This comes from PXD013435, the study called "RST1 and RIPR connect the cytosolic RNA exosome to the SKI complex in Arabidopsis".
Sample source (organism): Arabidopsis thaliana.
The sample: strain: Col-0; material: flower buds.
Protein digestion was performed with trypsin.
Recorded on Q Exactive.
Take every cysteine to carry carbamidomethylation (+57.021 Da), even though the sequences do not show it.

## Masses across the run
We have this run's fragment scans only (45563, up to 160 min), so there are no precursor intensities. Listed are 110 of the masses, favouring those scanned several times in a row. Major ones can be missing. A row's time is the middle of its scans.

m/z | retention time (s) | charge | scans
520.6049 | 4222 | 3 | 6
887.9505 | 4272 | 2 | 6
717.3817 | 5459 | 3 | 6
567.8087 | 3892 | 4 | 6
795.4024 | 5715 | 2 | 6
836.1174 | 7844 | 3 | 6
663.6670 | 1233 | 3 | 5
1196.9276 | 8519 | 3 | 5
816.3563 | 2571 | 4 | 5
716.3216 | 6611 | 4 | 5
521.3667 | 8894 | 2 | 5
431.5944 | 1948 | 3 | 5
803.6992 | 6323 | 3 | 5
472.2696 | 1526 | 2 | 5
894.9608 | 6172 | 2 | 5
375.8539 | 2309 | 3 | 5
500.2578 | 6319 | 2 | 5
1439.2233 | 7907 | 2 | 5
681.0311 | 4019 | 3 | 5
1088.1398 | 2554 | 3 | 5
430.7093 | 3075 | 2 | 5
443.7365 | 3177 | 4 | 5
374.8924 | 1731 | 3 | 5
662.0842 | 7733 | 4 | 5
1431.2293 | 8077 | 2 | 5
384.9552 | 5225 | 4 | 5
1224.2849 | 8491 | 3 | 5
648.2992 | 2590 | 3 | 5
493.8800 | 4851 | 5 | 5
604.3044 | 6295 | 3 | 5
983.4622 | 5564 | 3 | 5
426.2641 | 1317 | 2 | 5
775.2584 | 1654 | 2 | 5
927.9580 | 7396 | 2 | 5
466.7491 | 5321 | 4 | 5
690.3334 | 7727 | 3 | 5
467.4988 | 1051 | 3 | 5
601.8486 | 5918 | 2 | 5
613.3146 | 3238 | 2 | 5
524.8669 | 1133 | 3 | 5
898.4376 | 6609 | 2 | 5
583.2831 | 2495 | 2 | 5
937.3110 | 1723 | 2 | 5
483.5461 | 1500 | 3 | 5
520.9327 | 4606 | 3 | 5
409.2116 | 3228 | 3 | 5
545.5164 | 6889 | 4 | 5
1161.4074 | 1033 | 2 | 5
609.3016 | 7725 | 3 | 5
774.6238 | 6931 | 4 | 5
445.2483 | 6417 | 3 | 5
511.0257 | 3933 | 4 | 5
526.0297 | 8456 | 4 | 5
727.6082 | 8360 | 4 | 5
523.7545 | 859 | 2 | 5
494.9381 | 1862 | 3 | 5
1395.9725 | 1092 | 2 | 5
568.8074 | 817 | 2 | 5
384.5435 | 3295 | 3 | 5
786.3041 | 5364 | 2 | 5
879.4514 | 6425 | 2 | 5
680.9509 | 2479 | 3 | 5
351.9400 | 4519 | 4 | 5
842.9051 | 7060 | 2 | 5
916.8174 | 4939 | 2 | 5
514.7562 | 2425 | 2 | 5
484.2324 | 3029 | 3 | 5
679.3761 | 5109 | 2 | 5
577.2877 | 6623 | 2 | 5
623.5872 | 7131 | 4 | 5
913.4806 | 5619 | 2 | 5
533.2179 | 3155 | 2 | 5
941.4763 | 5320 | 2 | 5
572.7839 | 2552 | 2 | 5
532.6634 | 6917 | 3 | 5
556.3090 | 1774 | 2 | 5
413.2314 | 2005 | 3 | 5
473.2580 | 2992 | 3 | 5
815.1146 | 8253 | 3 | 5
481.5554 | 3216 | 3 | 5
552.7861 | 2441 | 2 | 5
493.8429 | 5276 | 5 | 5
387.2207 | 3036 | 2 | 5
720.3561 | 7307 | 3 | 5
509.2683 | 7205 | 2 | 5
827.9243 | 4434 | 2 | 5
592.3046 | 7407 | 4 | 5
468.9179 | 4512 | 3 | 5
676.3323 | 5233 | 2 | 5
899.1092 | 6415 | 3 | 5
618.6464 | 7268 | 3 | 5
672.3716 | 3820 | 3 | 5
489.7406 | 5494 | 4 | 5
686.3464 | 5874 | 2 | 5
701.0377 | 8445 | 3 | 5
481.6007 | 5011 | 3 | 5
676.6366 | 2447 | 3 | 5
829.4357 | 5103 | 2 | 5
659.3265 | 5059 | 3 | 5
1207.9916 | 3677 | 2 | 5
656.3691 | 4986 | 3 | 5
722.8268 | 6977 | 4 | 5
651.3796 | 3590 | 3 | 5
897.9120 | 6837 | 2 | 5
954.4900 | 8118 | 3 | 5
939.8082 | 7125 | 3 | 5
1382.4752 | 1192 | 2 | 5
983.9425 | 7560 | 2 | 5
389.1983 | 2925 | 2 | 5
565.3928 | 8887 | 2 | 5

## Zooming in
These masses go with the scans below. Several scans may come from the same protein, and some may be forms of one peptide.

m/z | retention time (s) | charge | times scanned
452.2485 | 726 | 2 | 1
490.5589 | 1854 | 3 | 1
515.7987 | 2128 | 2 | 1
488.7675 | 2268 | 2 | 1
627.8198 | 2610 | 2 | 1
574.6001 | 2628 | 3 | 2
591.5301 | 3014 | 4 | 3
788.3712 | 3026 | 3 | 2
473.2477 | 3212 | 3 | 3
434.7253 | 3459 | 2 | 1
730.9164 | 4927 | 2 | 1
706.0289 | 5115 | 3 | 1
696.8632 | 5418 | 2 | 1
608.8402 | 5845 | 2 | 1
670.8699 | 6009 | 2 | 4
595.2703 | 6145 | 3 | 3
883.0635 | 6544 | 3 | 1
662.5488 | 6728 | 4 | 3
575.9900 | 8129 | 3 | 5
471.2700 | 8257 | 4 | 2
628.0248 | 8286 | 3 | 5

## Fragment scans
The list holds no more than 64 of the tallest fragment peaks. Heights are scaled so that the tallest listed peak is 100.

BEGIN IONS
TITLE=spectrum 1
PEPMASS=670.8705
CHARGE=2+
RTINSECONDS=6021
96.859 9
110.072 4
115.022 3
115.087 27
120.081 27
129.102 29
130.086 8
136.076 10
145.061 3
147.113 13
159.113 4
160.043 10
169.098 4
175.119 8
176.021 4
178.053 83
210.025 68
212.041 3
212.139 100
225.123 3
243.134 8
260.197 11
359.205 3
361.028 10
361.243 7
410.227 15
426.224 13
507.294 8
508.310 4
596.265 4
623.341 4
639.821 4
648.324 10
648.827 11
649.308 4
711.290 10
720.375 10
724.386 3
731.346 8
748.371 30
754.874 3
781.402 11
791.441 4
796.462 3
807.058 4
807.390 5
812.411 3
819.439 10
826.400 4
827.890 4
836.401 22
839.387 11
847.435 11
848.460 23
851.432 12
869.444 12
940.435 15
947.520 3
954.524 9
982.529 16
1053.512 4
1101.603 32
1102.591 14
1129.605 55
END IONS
Annotation: none
Call: no confident match

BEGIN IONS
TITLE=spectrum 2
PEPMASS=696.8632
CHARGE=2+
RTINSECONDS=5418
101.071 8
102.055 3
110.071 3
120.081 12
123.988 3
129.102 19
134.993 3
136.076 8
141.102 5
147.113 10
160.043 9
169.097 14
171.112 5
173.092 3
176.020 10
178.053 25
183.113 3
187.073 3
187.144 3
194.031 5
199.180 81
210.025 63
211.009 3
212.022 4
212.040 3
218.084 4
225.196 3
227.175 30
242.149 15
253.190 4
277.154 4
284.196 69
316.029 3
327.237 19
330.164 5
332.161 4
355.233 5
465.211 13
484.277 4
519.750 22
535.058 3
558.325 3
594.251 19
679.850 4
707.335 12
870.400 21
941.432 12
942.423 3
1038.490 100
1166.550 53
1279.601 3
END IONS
Annotation: y1+ 147.113, y4+ 465.211, y5+ 594.251, y6+ 707.335, y7+ 870.400, y8+ 941.432, y9+ 1038.490, y9++ 519.750, y11+ 1166.550, b2+ 227.175, b3+ 284.196, b4+ 355.233, y1-H2O+ 129.102, a2+ 199.180, a4+ 327.237, int(AP-CO) 141.102, int(AP) 169.097, int(IG) 171.112, int(IGA) 242.149, int(YI) 277.154, int(PAY) 332.161, immonium E 102.055, immonium Y 136.076
Call: LIGAPAYIECSAK
Probability correct: 99%
Also possible: none found
Protein: Rac-like GTP-binding protein ARAC3 (ARAC3, Q38912)

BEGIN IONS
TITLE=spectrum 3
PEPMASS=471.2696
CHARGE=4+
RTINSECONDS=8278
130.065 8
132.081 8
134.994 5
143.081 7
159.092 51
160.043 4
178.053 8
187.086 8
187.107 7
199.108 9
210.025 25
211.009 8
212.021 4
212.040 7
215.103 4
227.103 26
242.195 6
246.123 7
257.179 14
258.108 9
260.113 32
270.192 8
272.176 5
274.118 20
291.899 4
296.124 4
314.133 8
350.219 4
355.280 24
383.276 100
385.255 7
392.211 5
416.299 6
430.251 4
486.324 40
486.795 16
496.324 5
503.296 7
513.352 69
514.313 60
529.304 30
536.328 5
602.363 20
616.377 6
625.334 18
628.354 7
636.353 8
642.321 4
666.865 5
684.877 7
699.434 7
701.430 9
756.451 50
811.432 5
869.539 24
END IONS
Annotation: y3+ 416.299, y4+ 513.352, y4++ 257.179, y5+ 699.434, y5++ 350.219, y6+ 756.451, y7+ 869.539, y10++ 636.353, y11++ 684.877, b2+ 270.192, b3+ 383.276, b4+ 514.313, y4-NH3+ 496.324, a2+ 242.195, a3+ 355.280, a4+ 486.324, int(PE-CO) 199.108, int(PE) 227.103, int(SW-CO) 246.123, int(SW) 274.118, int(PES-H2O) 296.124, int(PES) 314.133, immonium W 159.092
Call: RILMPESWIGWPLRK
Probability correct: 99%
Also possible: none found
Protein: NAD(P)H-quinone oxidoreductase subunit J, chloroplastic (ndhJ, P56754)

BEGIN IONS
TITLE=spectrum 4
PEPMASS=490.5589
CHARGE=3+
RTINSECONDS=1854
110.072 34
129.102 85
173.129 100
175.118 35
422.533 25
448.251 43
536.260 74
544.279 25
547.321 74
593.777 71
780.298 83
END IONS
Annotation: y1+ 175.118, y4+ 448.251, y5+ 547.321, y10++ 536.260, y11++ 593.777, immonium H 110.072
Call: EGPDGDNTHVTTAR
Probability correct: 90%
Also possible: none found
Protein: Probable serine/threonine-protein kinase PBL19 (PBL19, Q9LTC0)

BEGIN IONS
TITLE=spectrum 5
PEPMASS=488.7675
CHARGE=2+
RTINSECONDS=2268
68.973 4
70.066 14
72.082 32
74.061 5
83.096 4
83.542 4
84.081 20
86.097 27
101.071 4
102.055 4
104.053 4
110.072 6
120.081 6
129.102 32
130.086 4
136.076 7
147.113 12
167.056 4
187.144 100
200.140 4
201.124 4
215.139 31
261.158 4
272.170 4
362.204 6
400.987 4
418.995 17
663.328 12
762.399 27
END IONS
Annotation: y1+ 147.113, y4+ 362.204, y7+ 663.328, y8+ 762.399, b2+ 215.139, y1-H2O+ 129.102, y1-NH3+ 130.086, y2-H2O+ 200.140, y2-NH3+ 201.124, a1+ 74.061, a2+ 187.144, immonium V 72.082, immonium K-NH3 84.081, immonium L/I 86.097, immonium E 102.055
Call: TIVETASGAK
Probability correct: 90%
Also possible: none found
Protein: hypothetical protein (AT9943_LOCUS8134, A0A7G2EED8)

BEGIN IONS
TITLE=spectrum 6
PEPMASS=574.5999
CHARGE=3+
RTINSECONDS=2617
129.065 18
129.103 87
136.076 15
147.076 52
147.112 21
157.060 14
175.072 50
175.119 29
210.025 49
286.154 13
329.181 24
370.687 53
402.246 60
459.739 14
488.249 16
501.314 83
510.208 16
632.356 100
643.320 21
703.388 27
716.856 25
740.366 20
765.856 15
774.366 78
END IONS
Annotation: y1+ 175.119, y3+ 402.246, y4+ 501.314, y5+ 632.356, y6+ 703.388, y12++ 716.856, y13++ 774.366, b2+ 175.072, b9++ 510.208, y2-NH3+ 286.154, y13-NH3++ 765.856, b2-H2O+ 157.060, a2+ 147.076
Call: SSDTDRQNDAMVVQR
Probability correct: 99%
Also possible: none found
Protein: ABC transporter D family member 1 (ABCD1, Q94FB9)

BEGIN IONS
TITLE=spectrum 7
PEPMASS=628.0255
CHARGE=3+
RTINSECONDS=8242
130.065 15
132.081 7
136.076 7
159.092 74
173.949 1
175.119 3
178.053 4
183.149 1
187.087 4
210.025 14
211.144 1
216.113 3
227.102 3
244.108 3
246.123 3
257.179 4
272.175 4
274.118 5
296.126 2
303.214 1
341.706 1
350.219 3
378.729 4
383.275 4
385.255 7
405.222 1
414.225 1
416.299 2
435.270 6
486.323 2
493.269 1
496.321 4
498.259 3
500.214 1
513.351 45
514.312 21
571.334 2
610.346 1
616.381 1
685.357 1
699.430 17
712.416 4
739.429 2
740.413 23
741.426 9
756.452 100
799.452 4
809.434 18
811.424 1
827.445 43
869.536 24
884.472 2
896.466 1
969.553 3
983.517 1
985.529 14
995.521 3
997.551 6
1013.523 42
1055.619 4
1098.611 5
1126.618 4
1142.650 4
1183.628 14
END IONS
Same neutral mass as scan 3, in a different charge state. Recurring here: scan 3's b4+, y3+, y4+, y4++, y5+, y5++, y6+ and y7+.
Annotation: y2+ 303.214, y3+ 416.299, y4+ 513.351, y4++ 257.179, y5+ 699.430, y5++ 350.219, y6+ 756.452, y6++ 378.729, y7+ 869.536, y7++ 435.270, y8+ 1055.619, y9+ 1142.650, b3+ 383.275, b4+ 514.312, b6+ 740.413, b7+ 827.445, b7++ 414.225, b8+ 1013.523, b9+ 1126.618, b10+ 1183.628, b11++ 685.357, y4-NH3+ 496.321, y5-NH3++ 341.706, y6-NH3+ 739.429, b7-H2O+ 809.434, b7-H2O++ 405.222, b8-H2O+ 995.521, b8-H2O++ 498.259, a4+ 486.323, a6+ 712.416, a7+ 799.452, a8+ 985.529, a9+ 1098.611, int(PL-CO) 183.149, int(PL) 211.144, int(GW-CO) 216.113, int(PE) 227.102, int(GW) 244.108, int(SW-CO) 246.123, int(SW) 274.118, int(PESW) 500.214, immonium W 159.092
Call: RILMPESWIGWPLRK
Probability correct: 99%
Also possible: none found
Protein: NAD(P)H-quinone oxidoreductase subunit J, chloroplastic (ndhJ, P56754)

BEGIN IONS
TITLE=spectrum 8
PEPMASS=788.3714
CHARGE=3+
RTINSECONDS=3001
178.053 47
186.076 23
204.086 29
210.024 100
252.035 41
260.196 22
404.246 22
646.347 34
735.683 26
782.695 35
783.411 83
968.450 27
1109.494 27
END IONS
Annotation: y2+ 260.196, y4+ 404.246, y7+ 646.347, y8+ 783.411, y18++ 968.450, precursor-NH3+++ 782.695
Call: TGGPN[+0.9840]GSIRNEEEHTHGANSGLK
Probability correct: 55%
Also possible: anything else, probability 45%
Protein: L-ascorbate peroxidase 3 (APX3, Q42564), if the peptide is right

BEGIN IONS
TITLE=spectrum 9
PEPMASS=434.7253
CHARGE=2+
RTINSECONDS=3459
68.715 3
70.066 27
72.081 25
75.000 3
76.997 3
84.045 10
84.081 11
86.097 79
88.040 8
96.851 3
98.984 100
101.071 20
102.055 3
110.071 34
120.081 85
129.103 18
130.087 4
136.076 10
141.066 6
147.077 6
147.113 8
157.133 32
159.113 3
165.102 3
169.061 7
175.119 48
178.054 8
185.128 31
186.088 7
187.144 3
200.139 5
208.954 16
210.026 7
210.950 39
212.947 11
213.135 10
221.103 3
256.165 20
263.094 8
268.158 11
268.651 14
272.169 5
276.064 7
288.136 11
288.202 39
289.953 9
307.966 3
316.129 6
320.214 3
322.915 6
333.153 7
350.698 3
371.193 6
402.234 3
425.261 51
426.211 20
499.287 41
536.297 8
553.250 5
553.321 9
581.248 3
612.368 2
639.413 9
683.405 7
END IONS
Annotation: y1+ 175.119, y2+ 288.202, y3+ 425.261, y4+ 553.321, y5++ 350.698, b2+ 169.061, b3+ 316.129, b5+ 581.248, y4-NH3+ 536.297, y4-NH3++ 268.651, a1+ 84.045, a2+ 141.066, a3+ 288.136, a5+ 553.250, precursor-NH3++ 426.211, int(GFQ) 333.153, immonium L/I 86.097, immonium Q 101.071, immonium H 110.071, immonium F 120.081
Call: [-17.0265]-QGFQHLR
Probability correct: 98%
Also possible: none found
Protein: L-ascorbate peroxidase 3 (APX3, Q42564)
Likely also present: LAALPPSAK (2+), giving y1+ 147.113, b2+ 185.128, b3+ 256.165, y4+ 402.234, y5+ 499.287, y6+ 612.368, y7+ 683.405

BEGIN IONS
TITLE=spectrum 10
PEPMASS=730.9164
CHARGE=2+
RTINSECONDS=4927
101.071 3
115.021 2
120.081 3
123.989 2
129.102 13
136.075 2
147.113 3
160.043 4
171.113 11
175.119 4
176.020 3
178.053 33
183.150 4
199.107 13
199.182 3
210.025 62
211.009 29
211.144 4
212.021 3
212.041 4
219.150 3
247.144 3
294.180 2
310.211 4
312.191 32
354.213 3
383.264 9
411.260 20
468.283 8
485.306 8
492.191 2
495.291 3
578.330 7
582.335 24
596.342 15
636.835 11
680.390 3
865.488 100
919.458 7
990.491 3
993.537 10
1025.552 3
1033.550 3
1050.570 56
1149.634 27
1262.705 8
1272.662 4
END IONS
Annotation: none
Call: unknown

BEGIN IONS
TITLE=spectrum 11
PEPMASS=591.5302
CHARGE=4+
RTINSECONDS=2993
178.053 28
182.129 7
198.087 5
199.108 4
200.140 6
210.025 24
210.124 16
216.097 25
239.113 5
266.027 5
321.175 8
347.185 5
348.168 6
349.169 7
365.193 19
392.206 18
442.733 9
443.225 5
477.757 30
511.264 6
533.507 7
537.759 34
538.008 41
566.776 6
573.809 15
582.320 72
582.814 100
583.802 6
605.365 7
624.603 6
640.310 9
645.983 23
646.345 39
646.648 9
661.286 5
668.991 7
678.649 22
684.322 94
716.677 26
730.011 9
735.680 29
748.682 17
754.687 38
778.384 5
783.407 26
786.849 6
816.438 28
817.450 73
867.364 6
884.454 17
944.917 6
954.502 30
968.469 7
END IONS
Annotation: y7+ 646.345, y8+ 783.407, y8++ 392.206, y9+ 884.454, y9++ 442.733, y10++ 511.264, y12++ 640.310, y18++ 968.469, y18+++ 645.983, y19+++ 684.322, y20+++ 716.677, y20++++ 537.759, y21+++ 735.680, y22+++ 754.687, b3+ 216.097, y11-H2O++ 566.776, b3-H2O+ 198.087, y20++++ 13C 538.008
Call: TGGPN[+0.9840]GSIRNEEEHTHGANSGLK
Probability correct: 85%
Also possible: anything else, probability 15%
Protein: L-ascorbate peroxidase 3 (APX3, Q42564)

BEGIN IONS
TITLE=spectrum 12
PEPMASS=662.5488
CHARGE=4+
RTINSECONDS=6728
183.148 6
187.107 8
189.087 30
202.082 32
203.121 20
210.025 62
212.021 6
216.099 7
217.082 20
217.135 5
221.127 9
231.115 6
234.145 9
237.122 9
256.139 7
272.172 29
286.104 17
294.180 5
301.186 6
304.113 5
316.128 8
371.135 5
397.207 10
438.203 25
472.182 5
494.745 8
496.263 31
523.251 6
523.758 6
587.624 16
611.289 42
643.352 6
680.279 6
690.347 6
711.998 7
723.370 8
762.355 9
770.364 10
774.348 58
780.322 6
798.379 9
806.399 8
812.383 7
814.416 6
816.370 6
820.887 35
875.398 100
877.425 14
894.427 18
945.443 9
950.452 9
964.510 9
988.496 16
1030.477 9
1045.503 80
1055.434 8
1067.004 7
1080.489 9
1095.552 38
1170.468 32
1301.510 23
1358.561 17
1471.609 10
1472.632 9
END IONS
Annotation: y2+ 272.172, y4+ 496.263, y5+ 611.289, y6+ 774.348, y7+ 875.398, y7++ 438.203, y8+ 988.496, y8++ 494.745, y9+ 1045.503, y9++ 523.251, b2+ 189.087, b3+ 304.113, b11+ 1358.561, b3-H2O+ 286.104, int(TD) 217.082, y9++ 13C 523.758
Call: STDFQERESYDMLGITYDSHPR
Probability correct: 90%
Also possible: none found
Protein: NAD(P)H-quinone oxidoreductase subunit J, chloroplastic (ndhJ, P56754)

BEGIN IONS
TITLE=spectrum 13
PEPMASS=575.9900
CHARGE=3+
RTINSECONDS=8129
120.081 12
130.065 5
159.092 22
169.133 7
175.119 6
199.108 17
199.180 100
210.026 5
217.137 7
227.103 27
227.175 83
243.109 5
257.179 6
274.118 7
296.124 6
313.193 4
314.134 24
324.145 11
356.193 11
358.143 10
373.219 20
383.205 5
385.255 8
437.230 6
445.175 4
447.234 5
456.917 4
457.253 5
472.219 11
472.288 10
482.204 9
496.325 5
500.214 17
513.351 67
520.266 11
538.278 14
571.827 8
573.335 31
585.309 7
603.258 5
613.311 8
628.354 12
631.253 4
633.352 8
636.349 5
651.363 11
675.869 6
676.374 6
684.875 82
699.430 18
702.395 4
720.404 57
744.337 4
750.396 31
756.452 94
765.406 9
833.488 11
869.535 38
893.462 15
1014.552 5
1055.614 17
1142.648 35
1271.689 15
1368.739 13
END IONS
Against scan 3, this peptide measures about 156.10 Da lighter. The peaks in common include that scan's y4+, y4++, y5+, y6+, y7+, y10++ and y11++. Shifted by that mass: that scan's b3+ to 227.175 (b2+ here).
Annotation: y4+ 513.351, y4++ 257.179, y5+ 699.430, y6+ 756.452, y7+ 869.535, y8+ 1055.614, y9+ 1142.648, y9++ 571.827, y10+ 1271.689, y10++ 636.349, y11+ 1368.739, y11++ 684.875, y11+++ 456.917, y12++ 750.396, b2+ 227.175, y4-NH3+ 496.325, y11-H2O++ 675.869, a2+ 199.180, int(PE-CO) 199.108, int(PE) 227.103, int(SW) 274.118, int(PES-H2O) 296.124, int(PES) 314.134, int(MPE) 358.143, int(MPES) 445.175, int(PESW) 500.214, immonium W 159.092, y11+++ 13C 457.253, y11-H2O++ 13C 676.374
Call: ILMPESWIGWPLRK
Probability correct: 99%
Also possible: none found
Protein: NAD(P)H-quinone oxidoreductase subunit J, chloroplastic (ndhJ, P56754)

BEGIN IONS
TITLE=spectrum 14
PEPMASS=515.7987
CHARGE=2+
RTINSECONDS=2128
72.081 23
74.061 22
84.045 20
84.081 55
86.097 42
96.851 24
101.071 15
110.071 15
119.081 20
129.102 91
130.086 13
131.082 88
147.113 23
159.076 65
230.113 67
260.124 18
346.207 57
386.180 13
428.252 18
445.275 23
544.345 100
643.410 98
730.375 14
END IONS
Annotation: y1+ 147.113, y3+ 346.207, y4+ 445.275, y5+ 544.345, y6+ 643.410, b2+ 159.076, b3+ 260.124, y1-H2O+ 129.102, y1-NH3+ 130.086, y4-NH3+ 428.252, a2+ 131.082, int(TQ) 230.113, immonium V 72.081, immonium T 74.061, immonium Q-NH3 84.045, immonium K-NH3 84.081, immonium Q 101.071
Call: SATQVVVAQK
Probability correct: 99%
Also possible: none found
Protein: Probable protein phosphatase 2C 17 (At1g78200, Q8L7I4)

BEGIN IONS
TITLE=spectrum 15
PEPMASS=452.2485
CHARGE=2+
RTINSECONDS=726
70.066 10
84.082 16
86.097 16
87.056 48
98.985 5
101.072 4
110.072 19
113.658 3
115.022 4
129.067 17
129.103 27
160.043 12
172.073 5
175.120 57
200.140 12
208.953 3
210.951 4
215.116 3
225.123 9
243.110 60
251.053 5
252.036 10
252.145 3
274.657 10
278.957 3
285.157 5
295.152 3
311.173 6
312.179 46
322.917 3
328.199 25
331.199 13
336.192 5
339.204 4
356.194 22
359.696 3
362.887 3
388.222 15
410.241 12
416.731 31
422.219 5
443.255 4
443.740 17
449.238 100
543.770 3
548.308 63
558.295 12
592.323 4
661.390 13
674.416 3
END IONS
Annotation: y1+ 175.120, y2+ 312.179, y3+ 449.238, y4+ 548.308, y4++ 274.657, y5+ 661.390, y5++ 331.199, y6++ 388.222, y7++ 416.731, b2+ 129.067, b3+ 243.110, b4+ 356.194, b6+ 592.323, y2-NH3+ 295.152, a2+ 101.072, a3+ 215.116, a4+ 328.199, precursor-NH3++ 443.740, int(GN) 172.073, int(GNL) 285.157, immonium L/I 86.097, immonium N 87.056, immonium H 110.072
Call: AGNLVHHR
Probability correct: 99%
Also possible: none found
Protein: Dolichyl-diphosphooligosaccharide--protein glycosyltransferase 48 kDa subunit (OST48, Q944K2)

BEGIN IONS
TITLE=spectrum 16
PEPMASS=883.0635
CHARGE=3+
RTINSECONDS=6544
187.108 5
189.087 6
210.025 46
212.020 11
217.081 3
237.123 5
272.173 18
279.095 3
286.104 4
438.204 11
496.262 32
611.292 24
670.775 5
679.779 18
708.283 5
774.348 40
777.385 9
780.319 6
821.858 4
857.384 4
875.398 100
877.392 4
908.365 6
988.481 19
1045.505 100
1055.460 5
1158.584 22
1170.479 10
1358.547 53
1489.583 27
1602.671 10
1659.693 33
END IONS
Same neutral mass as scan 12, in a different charge state, but 3 min earlier. Shared peaks include scan 12's y2+, y4+, y5+, y6+, y7+, y7++, y8+ and y9+.
Annotation: y2+ 272.173, y4+ 496.262, y5+ 611.292, y6+ 774.348, y7+ 875.398, y7++ 438.204, y8+ 988.481, y9+ 1045.505, y10+ 1158.584, b2+ 189.087, b6+ 708.283, b11+ 1358.547, b11++ 679.779, b12+ 1489.583, b13+ 1602.671, b14+ 1659.693, y7-H2O+ 857.384, b3-H2O+ 286.104, b11-H2O++ 670.775, precursor-NH3+++ 877.392, int(TD) 217.081, int(YD) 279.095
Call: STDFQERESYDMLGITYDSHPR
Probability correct: 99%
Also possible: none found
Protein: NAD(P)H-quinone oxidoreductase subunit J, chloroplastic (ndhJ, P56754)

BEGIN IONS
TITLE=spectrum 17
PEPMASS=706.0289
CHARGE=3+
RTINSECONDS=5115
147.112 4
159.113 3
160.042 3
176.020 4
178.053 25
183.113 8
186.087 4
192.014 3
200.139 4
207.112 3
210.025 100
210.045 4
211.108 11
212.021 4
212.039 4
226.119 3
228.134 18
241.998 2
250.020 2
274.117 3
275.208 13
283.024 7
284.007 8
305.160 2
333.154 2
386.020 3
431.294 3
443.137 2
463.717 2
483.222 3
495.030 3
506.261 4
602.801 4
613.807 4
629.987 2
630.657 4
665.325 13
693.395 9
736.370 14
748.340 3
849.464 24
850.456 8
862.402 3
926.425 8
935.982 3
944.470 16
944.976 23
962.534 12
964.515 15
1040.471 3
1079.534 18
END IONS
Annotation: y1+ 147.112, y2+ 275.208, y6+ 665.325, y7+ 736.370, y8+ 849.464, y9+ 962.534, y17++ 944.470, y17+++ 629.987, b2+ 228.134, b8+ 926.425, b8++ 463.717, b9+ 1040.471, y17-NH3++ 935.982, b2-NH3+ 211.108, a2+ 200.139, y17++ 13C 944.976
Call: LNPDDDKQNILLAGMSDKK isolated at M+1
Probability correct: 95%
Also possible: none found
Protein: Pre-mRNA-processing factor 17 (Q9XIJ3)

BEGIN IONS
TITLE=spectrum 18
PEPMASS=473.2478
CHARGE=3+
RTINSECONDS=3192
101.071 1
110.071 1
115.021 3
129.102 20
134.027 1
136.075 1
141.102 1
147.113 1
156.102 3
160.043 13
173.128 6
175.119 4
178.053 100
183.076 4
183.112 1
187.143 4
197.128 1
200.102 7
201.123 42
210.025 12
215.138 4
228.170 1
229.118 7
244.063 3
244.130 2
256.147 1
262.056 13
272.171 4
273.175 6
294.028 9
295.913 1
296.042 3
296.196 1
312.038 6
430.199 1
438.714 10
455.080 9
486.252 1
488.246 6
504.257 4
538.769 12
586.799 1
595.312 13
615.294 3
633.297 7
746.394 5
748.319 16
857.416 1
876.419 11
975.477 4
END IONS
Annotation: y1+ 175.119, y4+ 504.257, y5+ 633.297, y6+ 748.319, y7+ 876.419, y7++ 438.714, y8+ 975.477, y8++ 488.246, y9++ 538.769, y10++ 595.312, b2+ 229.118, y5-H2O+ 615.294, y7-NH3++ 430.199, y10-NH3++ 586.799, a2+ 201.123, immonium Q 101.071
Call: DIITVKDEQNSR
Probability correct: 99%
Also possible: none found
Protein: Small ribosomal subunit protein uS4c (rps4, P56799)

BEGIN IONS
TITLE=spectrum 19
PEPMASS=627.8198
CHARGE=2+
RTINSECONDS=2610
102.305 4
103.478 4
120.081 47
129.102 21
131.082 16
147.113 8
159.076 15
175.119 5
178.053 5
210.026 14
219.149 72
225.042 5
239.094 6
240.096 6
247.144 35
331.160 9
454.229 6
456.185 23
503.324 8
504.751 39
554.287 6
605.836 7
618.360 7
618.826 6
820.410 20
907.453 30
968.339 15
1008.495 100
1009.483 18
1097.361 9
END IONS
Annotation: y1+ 175.119, y4+ 503.324, y5+ 618.360, y7+ 820.410, y8+ 907.453, y8++ 454.229, y9+ 1008.495, y9++ 504.751, y10++ 554.287, b2+ 247.144, a2+ 219.149, precursor-H2O++ 618.826, int(DKS) 331.160, immonium F 120.081
Call: FVTSSDDKSLR
Probability correct: 99%
Also possible: none found
Protein: Pre-mRNA-processing factor 17 (Q9XIJ3)

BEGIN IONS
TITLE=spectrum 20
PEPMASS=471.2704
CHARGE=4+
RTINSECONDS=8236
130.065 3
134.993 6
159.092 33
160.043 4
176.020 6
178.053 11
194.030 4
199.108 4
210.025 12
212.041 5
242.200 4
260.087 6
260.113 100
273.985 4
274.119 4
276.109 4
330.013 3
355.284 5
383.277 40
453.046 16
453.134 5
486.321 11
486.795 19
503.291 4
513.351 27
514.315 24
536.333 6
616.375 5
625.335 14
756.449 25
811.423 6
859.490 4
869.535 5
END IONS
The same neutral mass as scan 7, in a different charge state and at about the same time. Shared peaks include scan 7's b3+, b4+, y4+, y6+ and y7+.
Annotation: y4+ 513.351, y6+ 756.449, y7+ 869.535, b3+ 383.277, b4+ 514.315, a2+ 242.200, a3+ 355.284, a4+ 486.321, immonium W 159.092
Call: RILMPESWIGWPLRK
Probability correct: 90%
Also possible: none found
Protein: NAD(P)H-quinone oxidoreductase subunit J, chloroplastic (ndhJ, P56754)

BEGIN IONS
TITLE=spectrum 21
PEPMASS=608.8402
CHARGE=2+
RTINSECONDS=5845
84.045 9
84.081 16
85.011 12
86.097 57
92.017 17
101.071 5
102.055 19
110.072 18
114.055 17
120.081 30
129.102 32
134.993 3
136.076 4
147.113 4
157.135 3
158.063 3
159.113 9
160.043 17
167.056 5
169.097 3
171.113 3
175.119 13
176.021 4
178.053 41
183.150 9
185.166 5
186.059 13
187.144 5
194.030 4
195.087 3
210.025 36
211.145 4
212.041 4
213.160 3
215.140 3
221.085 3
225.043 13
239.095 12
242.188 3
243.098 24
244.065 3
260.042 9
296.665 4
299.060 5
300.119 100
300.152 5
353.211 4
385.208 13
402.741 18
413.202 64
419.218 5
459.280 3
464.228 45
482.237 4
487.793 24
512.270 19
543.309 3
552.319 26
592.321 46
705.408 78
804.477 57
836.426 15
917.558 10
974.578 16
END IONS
Annotation: y1+ 175.119, y4+ 464.228, y5+ 592.321, y5++ 296.665, y6+ 705.408, y6++ 353.211, y7+ 804.477, y7++ 402.741, y8+ 917.558, y8++ 459.280, y9+ 974.578, y9++ 487.793, y10++ 552.319, b1+ 114.055, b2+ 243.098, b3+ 300.119, b4+ 413.202, b5+ 512.270, y10-H2O++ 543.309, a4+ 385.208, int(GL) 171.113, int(LV-CO) 185.166, int(LV) 213.160, int(LK) 242.188, immonium E-H2O 84.045, immonium K-NH3 84.081, immonium L/I 86.097, immonium E 102.055
Call: [+42.0106]-AEGLVLKGTMR
Probability correct: 99%
Also possible: none found
Protein: Small ribosomal subunit protein RACK1z (RACK1A, O24456)

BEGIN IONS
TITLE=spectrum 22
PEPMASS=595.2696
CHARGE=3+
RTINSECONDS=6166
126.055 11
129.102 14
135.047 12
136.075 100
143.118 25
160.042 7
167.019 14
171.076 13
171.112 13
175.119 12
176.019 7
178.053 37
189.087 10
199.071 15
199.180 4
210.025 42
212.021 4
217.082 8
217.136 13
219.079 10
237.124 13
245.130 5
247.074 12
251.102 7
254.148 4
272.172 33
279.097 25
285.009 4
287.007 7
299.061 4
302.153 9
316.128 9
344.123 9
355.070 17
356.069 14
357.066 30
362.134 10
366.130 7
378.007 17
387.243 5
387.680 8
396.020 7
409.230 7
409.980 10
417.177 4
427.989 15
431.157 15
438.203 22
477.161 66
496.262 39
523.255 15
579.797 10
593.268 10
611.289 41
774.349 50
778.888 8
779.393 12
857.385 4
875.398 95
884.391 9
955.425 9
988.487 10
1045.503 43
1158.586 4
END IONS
Against scan 12, the neutral mass is about 863.38 Da lighter. Recurring here: that scan's y4+, y5+, y6+, y7+, y7++, y8+, y9+ and y9++.
Annotation: y1+ 175.119, y2+ 272.172, y3+ 409.230, y4+ 496.262, y5+ 611.289, y6+ 774.349, y6++ 387.680, y7+ 875.398, y7++ 438.203, y8+ 988.487, y9+ 1045.503, y9++ 523.255, y10+ 1158.586, y10++ 579.797, b2+ 217.082, y7-H2O+ 857.385, b2-H2O+ 199.071, b3-H2O+ 362.134, b4-H2O+ 477.161, a2+ 189.087, int(LG-CO) 143.118, int(LG) 171.112, int(ML-CO) 217.136, int(DM-CO) 219.079, int(ML) 245.130, int(DM) 247.074, int(SY) 251.102, int(YD) 279.097, int(MLG) 302.153, int(SYD) 366.130, int(DMLG) 417.177, immonium Y 136.075
Call: ESYDMLGITYDSHPR
Probability correct: 99%
Also possible: none found
Protein: NAD(P)H-quinone oxidoreductase subunit J, chloroplastic (ndhJ, P56754)

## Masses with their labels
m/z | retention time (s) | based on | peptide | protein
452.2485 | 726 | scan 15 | AGNLVHHR | OST48
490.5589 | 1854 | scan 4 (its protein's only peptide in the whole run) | EGPDGDNTHVTTAR | PBL19 (rests on one peptide)
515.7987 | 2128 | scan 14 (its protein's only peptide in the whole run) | SATQVVVAQK | At1g78200 (rests on one peptide)
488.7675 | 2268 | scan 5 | TIVETASGAK | hypothetical protein (A0A7G2EED8)
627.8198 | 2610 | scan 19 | FVTSSDDKSLR | Pre-mRNA-processing factor 17 (Q9XIJ3)
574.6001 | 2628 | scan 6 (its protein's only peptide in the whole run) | SSDTDRQNDAMVVQR | ABCD1 (rests on one peptide)
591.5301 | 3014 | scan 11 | TGGPN[+0.9840]GSIRNEEEHTHGANSGLK | APX3
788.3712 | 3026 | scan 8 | TGGPN[+0.9840]GSIRNEEEHTHGANSGLK (uncertain) | APX3, if the peptide is right
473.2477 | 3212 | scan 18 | DIITVKDEQNSR | rps4
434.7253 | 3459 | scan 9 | [-17.0265]-QGFQHLR | APX3
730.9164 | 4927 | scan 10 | unassigned | -
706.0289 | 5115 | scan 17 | LNPDDDKQNILLAGMSDKK isolated at M+1 | Pre-mRNA-processing factor 17 (Q9XIJ3)
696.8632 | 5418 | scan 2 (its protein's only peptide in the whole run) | LIGAPAYIECSAK | ARAC3 (rests on one peptide)
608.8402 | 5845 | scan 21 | [+42.0106]-AEGLVLKGTMR | RACK1A
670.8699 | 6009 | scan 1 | unassigned | -
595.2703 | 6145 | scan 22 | ESYDMLGITYDSHPR | ndhJ
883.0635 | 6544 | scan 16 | STDFQERESYDMLGITYDSHPR | ndhJ
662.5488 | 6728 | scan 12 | STDFQERESYDMLGITYDSHPR | ndhJ
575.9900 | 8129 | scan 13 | ILMPESWIGWPLRK | ndhJ
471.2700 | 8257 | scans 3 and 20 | RILMPESWIGWPLRK | ndhJ
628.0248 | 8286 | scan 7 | RILMPESWIGWPLRK | ndhJ

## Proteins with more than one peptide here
- Scans 3, 7, 12, 13, 16, 20 and 22: 4 peptides of NAD(P)H-quinone oxidoreductase subunit J, chloroplastic (ndhJ, P56754). These scans cover residues 106-127 and 130-144 of its 158 residues.
- Scans 9 and 11: 2 peptides of L-ascorbate peroxidase 3 (APX3, Q42564). These scans cover residues 51-73 and 134-140 of its 287 residues. Scan 8 may belong here too.
- Scans 17 and 19: 2 peptides of Pre-mRNA-processing factor 17 (Q9XIJ3). These scans cover residues 375-393 and 427-437 of its 616 residues.